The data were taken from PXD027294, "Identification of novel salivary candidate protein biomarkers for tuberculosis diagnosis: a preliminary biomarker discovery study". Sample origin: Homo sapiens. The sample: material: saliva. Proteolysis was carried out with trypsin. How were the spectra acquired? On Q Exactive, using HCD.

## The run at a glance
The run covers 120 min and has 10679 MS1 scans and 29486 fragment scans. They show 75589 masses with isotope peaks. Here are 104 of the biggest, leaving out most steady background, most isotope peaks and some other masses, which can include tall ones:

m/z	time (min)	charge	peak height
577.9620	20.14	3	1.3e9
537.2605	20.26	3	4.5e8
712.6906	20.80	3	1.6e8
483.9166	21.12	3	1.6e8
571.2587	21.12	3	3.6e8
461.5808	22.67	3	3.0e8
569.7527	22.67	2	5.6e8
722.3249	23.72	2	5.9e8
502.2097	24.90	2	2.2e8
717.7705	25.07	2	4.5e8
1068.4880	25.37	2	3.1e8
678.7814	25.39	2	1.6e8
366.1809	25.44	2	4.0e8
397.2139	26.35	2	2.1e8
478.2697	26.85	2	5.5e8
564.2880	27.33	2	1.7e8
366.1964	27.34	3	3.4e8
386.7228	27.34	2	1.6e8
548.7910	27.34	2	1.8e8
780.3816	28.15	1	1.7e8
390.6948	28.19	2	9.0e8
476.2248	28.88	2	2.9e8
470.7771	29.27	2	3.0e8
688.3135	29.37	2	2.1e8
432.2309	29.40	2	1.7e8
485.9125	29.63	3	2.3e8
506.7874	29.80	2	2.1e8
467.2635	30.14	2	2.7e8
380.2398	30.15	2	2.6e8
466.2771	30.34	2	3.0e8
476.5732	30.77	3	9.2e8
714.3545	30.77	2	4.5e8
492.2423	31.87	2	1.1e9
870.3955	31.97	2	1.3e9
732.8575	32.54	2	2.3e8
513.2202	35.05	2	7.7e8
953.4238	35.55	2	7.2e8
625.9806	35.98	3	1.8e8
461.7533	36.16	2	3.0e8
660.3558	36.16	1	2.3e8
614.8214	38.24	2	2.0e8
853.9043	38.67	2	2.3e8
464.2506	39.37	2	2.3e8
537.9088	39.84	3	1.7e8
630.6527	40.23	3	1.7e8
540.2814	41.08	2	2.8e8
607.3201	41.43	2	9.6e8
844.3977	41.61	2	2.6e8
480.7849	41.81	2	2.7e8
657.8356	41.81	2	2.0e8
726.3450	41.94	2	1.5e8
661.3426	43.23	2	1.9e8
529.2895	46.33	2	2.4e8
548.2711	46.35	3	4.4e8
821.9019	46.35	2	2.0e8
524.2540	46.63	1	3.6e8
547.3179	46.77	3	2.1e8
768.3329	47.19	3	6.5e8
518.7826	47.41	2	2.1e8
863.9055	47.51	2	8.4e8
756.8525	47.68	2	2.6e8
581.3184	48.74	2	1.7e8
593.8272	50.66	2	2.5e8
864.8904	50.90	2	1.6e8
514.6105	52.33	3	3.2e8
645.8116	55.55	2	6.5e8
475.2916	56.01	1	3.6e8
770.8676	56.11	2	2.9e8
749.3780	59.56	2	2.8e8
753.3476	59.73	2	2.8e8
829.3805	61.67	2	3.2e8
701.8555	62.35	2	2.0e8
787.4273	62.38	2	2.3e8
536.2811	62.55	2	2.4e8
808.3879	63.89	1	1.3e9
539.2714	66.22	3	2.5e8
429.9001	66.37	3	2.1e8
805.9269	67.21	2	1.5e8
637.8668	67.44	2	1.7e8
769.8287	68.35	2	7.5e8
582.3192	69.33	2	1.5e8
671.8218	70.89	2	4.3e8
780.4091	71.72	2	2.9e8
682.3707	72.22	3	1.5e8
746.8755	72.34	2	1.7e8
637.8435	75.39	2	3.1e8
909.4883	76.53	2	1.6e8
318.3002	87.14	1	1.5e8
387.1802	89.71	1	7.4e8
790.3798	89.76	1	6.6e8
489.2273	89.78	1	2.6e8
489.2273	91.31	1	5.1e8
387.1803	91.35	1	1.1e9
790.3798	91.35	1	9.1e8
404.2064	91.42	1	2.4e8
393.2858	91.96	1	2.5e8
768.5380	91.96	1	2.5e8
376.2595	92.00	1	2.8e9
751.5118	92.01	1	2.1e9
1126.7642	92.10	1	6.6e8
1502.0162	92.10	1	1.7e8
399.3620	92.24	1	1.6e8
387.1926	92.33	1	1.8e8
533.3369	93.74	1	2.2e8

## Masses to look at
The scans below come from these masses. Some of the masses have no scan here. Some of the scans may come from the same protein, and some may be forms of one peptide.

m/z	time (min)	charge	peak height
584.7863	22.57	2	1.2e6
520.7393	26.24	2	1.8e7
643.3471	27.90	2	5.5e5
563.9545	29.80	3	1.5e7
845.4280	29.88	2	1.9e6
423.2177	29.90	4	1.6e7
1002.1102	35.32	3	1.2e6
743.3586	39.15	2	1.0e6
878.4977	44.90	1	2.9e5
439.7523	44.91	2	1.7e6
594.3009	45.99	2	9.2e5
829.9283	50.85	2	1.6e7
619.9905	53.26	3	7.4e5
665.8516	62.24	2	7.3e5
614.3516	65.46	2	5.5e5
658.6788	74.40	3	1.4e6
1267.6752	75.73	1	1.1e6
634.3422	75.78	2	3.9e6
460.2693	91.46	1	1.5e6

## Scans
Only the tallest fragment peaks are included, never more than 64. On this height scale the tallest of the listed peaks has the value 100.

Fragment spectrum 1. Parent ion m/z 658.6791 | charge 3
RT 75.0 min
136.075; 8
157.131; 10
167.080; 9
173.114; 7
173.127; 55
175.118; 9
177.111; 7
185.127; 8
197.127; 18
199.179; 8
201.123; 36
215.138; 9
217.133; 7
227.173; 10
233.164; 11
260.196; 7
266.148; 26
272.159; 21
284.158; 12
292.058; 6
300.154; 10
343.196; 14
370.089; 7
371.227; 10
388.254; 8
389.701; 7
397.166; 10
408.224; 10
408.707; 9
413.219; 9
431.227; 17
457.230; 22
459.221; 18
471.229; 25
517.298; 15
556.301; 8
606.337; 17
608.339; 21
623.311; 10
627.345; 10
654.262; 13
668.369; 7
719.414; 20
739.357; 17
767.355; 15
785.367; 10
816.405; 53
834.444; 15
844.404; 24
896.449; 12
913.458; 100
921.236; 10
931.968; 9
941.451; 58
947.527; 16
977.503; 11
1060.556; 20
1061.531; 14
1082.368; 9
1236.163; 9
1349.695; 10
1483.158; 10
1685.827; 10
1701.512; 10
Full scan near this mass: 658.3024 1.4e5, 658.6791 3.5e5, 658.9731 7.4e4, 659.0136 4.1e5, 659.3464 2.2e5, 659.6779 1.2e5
Interpreted peaks:
157.131: a2
173.114: y3(2+)
175.118: y1
185.127: b2
556.301: b5
627.345: b6
896.449: b9-18
1060.556: y8
Shortlist:
1. IAKNEAATN[+0.9840]ELMRWGLR (30%)
2. another sequence or form (70%)
From: Piwi-like protein 2 (PIWIL2, Q8TC59), if the peptide is right

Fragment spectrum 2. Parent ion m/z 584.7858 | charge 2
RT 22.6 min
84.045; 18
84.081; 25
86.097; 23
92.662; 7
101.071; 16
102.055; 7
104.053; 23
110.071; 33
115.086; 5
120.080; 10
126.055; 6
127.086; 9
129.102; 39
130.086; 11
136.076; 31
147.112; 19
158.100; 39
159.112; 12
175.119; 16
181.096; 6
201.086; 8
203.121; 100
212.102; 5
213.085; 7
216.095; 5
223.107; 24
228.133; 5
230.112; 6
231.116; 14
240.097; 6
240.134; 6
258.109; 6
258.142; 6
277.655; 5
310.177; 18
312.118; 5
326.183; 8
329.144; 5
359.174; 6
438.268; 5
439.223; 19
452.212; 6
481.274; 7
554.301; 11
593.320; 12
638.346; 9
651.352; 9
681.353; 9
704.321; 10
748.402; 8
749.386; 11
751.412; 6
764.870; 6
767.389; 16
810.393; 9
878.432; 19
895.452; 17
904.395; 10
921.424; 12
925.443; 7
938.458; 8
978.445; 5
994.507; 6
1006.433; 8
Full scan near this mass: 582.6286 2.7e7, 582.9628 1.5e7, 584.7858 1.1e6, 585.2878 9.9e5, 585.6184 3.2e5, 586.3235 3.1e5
Interpreted peaks:
84.045: imm E-18
84.081: imm K-17
101.071: imm Q
102.055: imm E
104.053: imm M
129.102: y1-18
130.086: y1-17
136.076: imm Y
147.112: y1
203.121: a2
231.116: b2
310.177: y2
329.144: internal QEA
359.174: b3
481.274: y3
681.353: y5
810.393: y6
921.424: y7-17
938.458: y7
Shortlist:
1. MVQEAEK[+43.0058]YK (75%)
2. [+43.0058]-MVQEAEKYK (5%)
3. another sequence or form (20%)
From: Heat shock 70 kDa protein 1A (HSPA1A, P0DMV8) (or a close relative)

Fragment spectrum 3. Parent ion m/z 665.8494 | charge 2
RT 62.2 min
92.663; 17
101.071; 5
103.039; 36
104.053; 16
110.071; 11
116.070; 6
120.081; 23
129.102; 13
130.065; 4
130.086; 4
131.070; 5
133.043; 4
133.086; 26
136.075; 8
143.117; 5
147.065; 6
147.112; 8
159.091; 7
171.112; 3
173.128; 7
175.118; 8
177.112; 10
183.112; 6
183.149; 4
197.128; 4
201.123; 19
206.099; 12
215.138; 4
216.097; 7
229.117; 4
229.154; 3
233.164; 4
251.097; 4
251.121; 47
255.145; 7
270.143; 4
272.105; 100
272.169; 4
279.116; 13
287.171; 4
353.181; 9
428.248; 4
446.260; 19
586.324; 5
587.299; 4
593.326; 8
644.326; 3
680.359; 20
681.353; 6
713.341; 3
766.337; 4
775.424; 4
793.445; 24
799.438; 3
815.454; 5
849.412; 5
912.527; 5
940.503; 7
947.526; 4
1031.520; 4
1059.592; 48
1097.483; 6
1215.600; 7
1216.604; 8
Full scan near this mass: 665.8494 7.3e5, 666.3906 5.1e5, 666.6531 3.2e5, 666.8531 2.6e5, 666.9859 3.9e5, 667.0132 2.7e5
Interpreted peaks:
104.053: imm M
120.081: imm F
175.118: y1
255.145: y2-17
272.105: b2
272.169: y2
428.248: internal IVNT
586.324: y5
587.299: y10-17(2+)
799.438: y7
912.527: y8
1059.592: y9
Shortlist:
1. [+43.0058]-PMFIVNTNVPR (75%)
2. another sequence or form (25%)
From: Macrophage migration inhibitory factor (MIF, P14174), if the peptide is right

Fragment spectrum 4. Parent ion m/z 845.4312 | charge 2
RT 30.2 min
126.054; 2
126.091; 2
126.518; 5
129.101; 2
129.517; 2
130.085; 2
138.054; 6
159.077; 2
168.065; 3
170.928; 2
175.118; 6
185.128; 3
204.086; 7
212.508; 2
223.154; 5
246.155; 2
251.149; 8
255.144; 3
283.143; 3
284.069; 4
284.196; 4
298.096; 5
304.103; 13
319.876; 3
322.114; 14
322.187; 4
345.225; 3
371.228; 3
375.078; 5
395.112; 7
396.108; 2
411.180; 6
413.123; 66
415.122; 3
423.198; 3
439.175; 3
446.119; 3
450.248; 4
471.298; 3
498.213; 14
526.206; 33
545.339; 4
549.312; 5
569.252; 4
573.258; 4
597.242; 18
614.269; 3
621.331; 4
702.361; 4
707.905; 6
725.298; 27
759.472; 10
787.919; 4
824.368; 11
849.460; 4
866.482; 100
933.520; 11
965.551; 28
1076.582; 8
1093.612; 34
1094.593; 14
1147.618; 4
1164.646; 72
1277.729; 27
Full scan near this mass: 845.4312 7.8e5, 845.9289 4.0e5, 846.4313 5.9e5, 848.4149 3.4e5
Interpreted peaks:
175.118: y1
185.128: internal LA
223.154: internal HL-28
246.155: y2
251.149: internal HL
298.096: internal C[+57.0215]H
322.187: internal HLA
345.225: y3
371.228: internal TVVA
395.112: b3-18
411.180: internal C[+57.0215]HL
413.123: b3
423.198: internal PSHT
450.248: internal HLAQ
498.213: a4
526.206: b4
545.339: y5
569.252: a5
573.258: b10(2+)
597.242: b5
621.331: internal PSHTVV
707.905: y13(2+)
725.298: b6
787.919: y14(2+)
824.368: b7
849.460: y8-17
866.482: y8
965.551: y9
1076.582: y10-17
1093.612: y10
1147.618: y11-17
1164.646: y11
1277.729: y12
Shortlist:
1. DC[+57.0215]HLAQVPSHTVVAR (99%)
From: Serotransferrin (TF, P02787)

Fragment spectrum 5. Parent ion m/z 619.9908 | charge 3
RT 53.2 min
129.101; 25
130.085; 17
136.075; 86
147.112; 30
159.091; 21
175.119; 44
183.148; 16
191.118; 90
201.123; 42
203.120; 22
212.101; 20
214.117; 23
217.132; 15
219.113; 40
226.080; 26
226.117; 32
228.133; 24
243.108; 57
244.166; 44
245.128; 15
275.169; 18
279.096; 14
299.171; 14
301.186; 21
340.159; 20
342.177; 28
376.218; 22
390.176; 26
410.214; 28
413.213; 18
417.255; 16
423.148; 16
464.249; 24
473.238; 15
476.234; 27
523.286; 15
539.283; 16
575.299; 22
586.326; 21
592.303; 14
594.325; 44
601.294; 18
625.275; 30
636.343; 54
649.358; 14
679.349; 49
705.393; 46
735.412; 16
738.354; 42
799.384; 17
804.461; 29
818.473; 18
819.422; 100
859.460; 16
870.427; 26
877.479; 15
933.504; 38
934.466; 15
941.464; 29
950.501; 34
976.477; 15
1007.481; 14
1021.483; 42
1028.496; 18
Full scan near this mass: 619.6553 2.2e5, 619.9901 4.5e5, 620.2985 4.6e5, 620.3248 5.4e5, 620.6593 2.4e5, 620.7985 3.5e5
Interpreted peaks:
175.119: y1
226.080: b2-17
243.108: b2
342.177: b3
413.213: b4
417.255: y3
601.294: y10-17(2+)
679.349: y5
976.477: y8-17
Shortlist:
1. NQVALNPQNTVFDAK[+43.0058]R (30%)
2. another sequence or form (70%)
From: Heat shock 70 kDa protein 1A (HSPA1A, P0DMV8), if the peptide is right

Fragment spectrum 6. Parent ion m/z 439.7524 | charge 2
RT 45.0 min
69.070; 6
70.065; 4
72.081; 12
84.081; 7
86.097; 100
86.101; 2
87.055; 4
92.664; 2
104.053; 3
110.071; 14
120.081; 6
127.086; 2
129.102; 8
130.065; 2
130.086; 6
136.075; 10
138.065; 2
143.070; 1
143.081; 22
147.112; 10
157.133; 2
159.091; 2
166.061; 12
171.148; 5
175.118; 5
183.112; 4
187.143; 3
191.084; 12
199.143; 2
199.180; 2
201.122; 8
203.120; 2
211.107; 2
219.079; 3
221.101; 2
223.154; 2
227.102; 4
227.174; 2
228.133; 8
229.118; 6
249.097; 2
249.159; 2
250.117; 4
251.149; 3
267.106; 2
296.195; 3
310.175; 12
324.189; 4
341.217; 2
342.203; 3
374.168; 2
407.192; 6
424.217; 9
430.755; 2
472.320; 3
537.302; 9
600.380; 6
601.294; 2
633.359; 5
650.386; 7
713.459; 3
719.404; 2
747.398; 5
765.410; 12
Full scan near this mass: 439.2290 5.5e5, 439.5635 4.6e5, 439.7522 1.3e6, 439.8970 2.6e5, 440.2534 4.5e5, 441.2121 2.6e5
Interpreted peaks:
84.081: imm K-17
86.097: imm L/I
87.055: imm N
129.102: y1-18
130.086: y1-17
136.075: imm Y
147.112: y1
199.180: internal IL-28
201.122: a2
211.107: b2-18
227.174: internal IL
228.133: internal LN
229.118: b2
310.175: y2
324.189: b3-18
341.217: internal ILN
342.203: b3
407.192: y3-17
424.217: y3
537.302: y4
633.359: y5-17
650.386: y5
747.398: y6-18
765.410: y6
Shortlist:
1. IS[+27.9949]ILNYK (90%)
From: Cystatin-D (CST5, P28325)

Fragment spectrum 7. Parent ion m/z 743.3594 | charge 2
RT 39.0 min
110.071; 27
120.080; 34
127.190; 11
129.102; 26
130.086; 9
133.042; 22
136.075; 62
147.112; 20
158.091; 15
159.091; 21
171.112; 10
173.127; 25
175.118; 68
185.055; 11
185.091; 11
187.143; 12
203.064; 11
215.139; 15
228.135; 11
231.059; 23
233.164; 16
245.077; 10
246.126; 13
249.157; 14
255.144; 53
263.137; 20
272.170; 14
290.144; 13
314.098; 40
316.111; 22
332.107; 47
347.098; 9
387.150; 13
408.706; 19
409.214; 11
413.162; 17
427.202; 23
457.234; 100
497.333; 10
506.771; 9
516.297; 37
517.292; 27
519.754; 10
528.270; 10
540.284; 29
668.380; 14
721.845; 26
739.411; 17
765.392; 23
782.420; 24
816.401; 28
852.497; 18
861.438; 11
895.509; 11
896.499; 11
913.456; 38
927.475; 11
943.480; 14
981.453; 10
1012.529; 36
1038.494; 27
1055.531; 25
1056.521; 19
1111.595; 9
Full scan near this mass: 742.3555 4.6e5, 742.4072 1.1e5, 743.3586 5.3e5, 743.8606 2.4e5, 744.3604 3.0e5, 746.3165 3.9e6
Interpreted peaks:
110.071: imm H
133.042: imm C(cam)
158.091: y1-17
175.118: y1
203.064: a2
231.059: b2
290.144: y2
314.098: b3-18
332.107: b3
413.162: b4-18
427.202: y3
519.754: y8-17(2+)
528.270: y8(2+)
540.284: y4
765.392: y6-17
782.420: y6
895.509: y7
1055.531: y8
Shortlist:
1. DDTVC[+57.0215]LAK[+43.0058]LHDR (35%)
2. another sequence or form (65%)
From: Serotransferrin (TF, P02787), if the peptide is right

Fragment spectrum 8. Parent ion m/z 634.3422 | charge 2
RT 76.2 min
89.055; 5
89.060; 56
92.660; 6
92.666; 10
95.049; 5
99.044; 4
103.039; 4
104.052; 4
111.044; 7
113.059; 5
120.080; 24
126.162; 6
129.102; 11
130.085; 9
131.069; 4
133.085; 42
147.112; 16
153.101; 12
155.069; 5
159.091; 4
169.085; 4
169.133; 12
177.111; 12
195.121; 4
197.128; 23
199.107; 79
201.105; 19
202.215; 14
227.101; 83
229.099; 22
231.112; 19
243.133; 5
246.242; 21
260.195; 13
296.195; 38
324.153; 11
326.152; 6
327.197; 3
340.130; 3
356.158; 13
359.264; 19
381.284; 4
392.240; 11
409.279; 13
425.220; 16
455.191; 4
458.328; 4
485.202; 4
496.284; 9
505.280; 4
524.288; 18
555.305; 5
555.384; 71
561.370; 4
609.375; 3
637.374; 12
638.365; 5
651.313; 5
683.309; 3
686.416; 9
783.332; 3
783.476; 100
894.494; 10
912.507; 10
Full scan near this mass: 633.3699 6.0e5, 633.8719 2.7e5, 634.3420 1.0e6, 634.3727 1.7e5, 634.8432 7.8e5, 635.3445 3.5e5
Interpreted peaks:
104.052: imm M
120.080: imm F
129.102: y1-18
130.085: y1-17
147.112: y1
231.112: a2
260.195: y2
296.195: internal PVV
324.153: internal PEP
326.152: internal PMP
356.158: b3
359.264: y3
392.240: y7(2+)
409.279: internal PVVL
425.220: internal PMPV
455.191: internal PEPM
458.328: y4
485.202: b4
496.284: y9-18(2+)
505.280: y9(2+)
524.288: internal PMPVV
555.384: y5
637.374: internal PMPVVL
651.313: internal PEPMPV
686.416: y6
783.476: y7
894.494: y8-18
912.507: y8
Shortlist:
1. [-17.0265]-QFPEPMPVVLK (99%)
From: BPI fold-containing family B member 2 (BPIFB2, Q8N4F0)

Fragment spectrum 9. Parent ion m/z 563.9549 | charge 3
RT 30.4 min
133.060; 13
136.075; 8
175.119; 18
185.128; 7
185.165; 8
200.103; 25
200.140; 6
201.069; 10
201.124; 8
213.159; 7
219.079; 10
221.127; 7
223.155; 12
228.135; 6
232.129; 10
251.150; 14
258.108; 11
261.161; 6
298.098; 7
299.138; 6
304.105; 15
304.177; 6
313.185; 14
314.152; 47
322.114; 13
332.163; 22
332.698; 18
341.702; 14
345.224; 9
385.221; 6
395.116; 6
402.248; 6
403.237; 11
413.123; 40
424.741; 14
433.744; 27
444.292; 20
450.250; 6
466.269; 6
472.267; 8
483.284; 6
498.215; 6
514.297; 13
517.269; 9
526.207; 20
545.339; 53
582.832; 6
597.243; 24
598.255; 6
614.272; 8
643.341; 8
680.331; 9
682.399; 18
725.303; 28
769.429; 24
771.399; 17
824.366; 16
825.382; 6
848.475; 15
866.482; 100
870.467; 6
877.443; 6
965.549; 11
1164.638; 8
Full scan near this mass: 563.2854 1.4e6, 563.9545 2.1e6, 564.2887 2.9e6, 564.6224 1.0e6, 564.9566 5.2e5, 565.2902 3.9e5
Same neutral mass as scan 4, in a different charge state and at about the same time. Shared peaks include scan 4's b6, b7, y1, y3, y5, y8, y9 and y11.
Interpreted peaks:
175.119: y1
185.128: internal LA
200.103: internal AQ
200.140: internal QV-28
201.124: internal TV
223.155: internal HL-28
228.135: internal QV
251.150: internal HL
298.098: internal C[+57.0215]H
313.185: internal LAQ
332.698: y6-18(2+)
341.702: y6(2+)
345.224: y3
385.221: y7(2+)
395.116: b3-18
413.123: b3
424.741: y8-18(2+)
433.744: y8(2+)
444.292: y4
472.267: y13(3+)
498.215: a4
526.207: b4
545.339: y5
582.832: y11(2+)
597.243: b5
682.399: y6
725.303: b6
769.429: y7
824.366: b7
848.475: y8-18
866.482: y8
965.549: y9
1164.638: y11
Shortlist:
1. DC[+57.0215]HLAQVPSHTVVAR (99%)
From: Serotransferrin (TF, P02787)

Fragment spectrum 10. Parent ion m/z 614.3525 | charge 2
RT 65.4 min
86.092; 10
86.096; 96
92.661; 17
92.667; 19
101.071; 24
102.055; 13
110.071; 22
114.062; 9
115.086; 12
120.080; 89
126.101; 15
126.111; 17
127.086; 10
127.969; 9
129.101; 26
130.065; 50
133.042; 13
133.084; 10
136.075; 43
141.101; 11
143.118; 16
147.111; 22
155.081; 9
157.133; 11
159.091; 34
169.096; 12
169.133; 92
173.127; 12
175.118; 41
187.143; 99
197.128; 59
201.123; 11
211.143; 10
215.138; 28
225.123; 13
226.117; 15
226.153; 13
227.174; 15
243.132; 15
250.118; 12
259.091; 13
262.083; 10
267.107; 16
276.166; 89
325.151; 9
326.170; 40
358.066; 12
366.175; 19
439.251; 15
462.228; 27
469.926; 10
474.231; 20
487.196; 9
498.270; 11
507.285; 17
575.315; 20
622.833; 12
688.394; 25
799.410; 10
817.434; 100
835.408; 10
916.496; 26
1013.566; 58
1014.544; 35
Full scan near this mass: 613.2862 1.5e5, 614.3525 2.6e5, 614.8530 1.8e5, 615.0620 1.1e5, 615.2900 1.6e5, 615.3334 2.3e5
Interpreted peaks:
86.096: imm L/I
102.055: imm E
175.118: y1
187.143: a2
197.128: b2-18
211.143: internal LP
215.138: b2
225.123: internal EL-18
227.174: internal LL
243.132: internal EL
276.166: y2
326.170: internal PVE
439.251: internal LPVE
462.228: y4
498.270: y9-18(2+)
507.285: y9(2+)
575.315: y5
688.394: y6
817.434: y7
916.496: y8
1013.566: y9
Shortlist:
1. TLPVELLADTR (99%)
From: BPI fold-containing family B member 2 (BPIFB2, Q8N4F0)

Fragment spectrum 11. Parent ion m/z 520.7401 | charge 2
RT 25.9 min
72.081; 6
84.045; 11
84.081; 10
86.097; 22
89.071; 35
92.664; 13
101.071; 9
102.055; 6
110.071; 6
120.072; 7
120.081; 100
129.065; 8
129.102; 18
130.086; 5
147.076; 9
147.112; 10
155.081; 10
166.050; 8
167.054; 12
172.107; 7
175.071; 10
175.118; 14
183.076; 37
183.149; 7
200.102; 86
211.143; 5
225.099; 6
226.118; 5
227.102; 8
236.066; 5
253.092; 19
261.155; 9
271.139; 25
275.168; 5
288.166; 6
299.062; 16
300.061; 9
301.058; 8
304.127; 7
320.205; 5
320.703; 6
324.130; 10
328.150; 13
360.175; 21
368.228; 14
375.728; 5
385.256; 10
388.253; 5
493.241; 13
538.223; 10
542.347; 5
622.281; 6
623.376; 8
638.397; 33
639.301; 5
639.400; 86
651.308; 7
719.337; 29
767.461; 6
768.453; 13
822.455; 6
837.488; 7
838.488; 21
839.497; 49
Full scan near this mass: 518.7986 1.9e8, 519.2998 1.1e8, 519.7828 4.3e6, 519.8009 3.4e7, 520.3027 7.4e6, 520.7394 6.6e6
Interpreted peaks:
84.045: imm E-18
84.081: imm K-17
102.055: imm E
120.081: imm F
129.102: y1-18
130.086: y1-17
147.076: a2
147.112: y1
175.071: b2
261.155: y2
304.127: b3-18
328.150: internal PET
360.175: y6(2+)
493.241: y4
622.281: y5
719.337: y6
Shortlist:
1. SSFPETMNK (99%)
From: Protein LEG1 homolog (LEG1, Q6P5S2)

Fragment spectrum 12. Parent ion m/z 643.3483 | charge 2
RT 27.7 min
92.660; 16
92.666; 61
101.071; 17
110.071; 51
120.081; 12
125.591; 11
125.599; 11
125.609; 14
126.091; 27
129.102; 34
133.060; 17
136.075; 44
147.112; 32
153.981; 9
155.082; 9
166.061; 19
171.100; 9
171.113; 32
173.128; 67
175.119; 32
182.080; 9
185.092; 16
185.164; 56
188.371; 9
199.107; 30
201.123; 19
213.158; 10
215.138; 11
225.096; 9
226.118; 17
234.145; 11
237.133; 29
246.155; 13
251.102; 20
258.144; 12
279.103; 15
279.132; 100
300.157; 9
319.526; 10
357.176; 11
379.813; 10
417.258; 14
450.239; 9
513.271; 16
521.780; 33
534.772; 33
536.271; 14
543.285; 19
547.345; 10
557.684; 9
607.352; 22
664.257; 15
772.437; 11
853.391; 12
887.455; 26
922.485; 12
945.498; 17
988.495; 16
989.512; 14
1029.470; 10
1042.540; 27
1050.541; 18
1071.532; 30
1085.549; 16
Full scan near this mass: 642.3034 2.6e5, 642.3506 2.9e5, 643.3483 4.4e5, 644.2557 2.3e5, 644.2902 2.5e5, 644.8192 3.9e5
Interpreted peaks:
101.071: imm Q
173.128: a2
175.119: y1
201.123: b2
246.155: y2
417.258: y3
534.772: y9-17(2+)
543.285: y9(2+)
772.437: y6
887.455: y7
1085.549: y9
Shortlist:
1. SIPTDNQIK[+43.0058]AR (90%)
From: NAD(P)H dehydrogenase [quinone] 1 (NQO1, P15559)

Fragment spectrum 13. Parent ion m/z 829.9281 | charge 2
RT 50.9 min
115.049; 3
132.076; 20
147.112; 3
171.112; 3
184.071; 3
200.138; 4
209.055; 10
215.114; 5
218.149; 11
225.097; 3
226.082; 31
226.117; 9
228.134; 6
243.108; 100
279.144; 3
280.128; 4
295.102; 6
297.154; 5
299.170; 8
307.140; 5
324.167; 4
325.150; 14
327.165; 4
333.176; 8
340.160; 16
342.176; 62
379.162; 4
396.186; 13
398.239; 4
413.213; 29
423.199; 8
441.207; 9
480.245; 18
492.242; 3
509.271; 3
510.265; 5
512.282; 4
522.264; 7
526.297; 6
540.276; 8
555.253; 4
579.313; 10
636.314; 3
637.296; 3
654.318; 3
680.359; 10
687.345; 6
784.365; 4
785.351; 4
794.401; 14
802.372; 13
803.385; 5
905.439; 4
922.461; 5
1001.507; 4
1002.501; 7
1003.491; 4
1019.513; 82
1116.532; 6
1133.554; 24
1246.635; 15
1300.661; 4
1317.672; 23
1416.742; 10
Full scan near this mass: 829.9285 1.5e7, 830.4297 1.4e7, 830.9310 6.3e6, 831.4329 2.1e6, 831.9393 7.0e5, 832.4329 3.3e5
Interpreted peaks:
147.112: y1
171.112: internal VA
200.138: y2-18
215.114: a2
218.149: y2
225.097: b2-18
226.082: b2-17
226.117: internal PQ
228.134: internal QV
243.108: b2
299.170: internal QVA
324.167: b3-18
325.150: b3-17
333.176: y3
340.160: internal NPQ
342.176: b3
396.186: b4-17
398.239: internal VALN
413.213: b4
441.207: internal PQNT
480.245: y4
509.271: b5-17
510.265: y9(2+)
526.297: b5
540.276: internal PQNTV
579.313: y5
680.359: y6
687.345: internal PQNTVF
794.401: y7
905.439: y8-17
922.461: y8
1001.507: y9-18
1019.513: y9
1116.532: y10-17
1133.554: y10
1246.635: y11
1317.672: y12
1416.742: y13
Shortlist:
1. NQVALNPQNTVFDAK (99%)
From: Heat shock 70 kDa protein 1A (HSPA1A, P0DMV8)

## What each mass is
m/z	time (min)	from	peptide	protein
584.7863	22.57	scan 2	MVQEAEK[+43.0058]YK (site uncertain)	HSPA1A (or a close relative)
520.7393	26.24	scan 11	SSFPETMNK	LEG1
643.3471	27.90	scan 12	SIPTDNQIK[+43.0058]AR	NQO1
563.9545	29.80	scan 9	DC[+57.0215]HLAQVPSHTVVAR	TF
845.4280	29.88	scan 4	DC[+57.0215]HLAQVPSHTVVAR	TF
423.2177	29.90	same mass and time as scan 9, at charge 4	DC[+57.0215]HLAQVPSHTVVAR	TF
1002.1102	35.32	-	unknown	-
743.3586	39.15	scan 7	DDTVC[+57.0215]LAK[+43.0058]LHDR (only a guess)	TF, if the peptide is right
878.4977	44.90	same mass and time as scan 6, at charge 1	IS[+27.9949]ILNYK	CST5
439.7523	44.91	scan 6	IS[+27.9949]ILNYK	CST5
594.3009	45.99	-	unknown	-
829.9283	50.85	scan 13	NQVALNPQNTVFDAK	HSPA1A
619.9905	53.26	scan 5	NQVALNPQNTVFDAK[+43.0058]R (only a guess)	HSPA1A, if the peptide is right
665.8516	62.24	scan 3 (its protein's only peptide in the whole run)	[+43.0058]-PMFIVNTNVPR (uncertain)	MIF, if the peptide is right (rests on one peptide)
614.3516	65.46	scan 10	TLPVELLADTR	BPIFB2
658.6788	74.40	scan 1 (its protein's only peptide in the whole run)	IAKNEAATN[+0.9840]ELMRWGLR (only a guess)	PIWIL2, if the peptide is right (rests on one peptide)
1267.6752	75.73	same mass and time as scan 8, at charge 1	[-17.0265]-QFPEPMPVVLK	BPIFB2
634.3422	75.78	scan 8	[-17.0265]-QFPEPMPVVLK	BPIFB2
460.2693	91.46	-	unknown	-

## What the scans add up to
- Scans 2 and 13: 2 peptides of Heat shock 70 kDa protein 1A (HSPA1A, P0DMV8). These scans cover residues 57-71 and 518-526 of its 641 residues. 1 of the peptides could also come from a close relative. Scan 5 may belong here too.
- Scans 8 and 10: 2 peptides of BPI fold-containing family B member 2 (BPIFB2, Q8N4F0). These scans cover residues 111-121 and 307-317 of its 458 residues.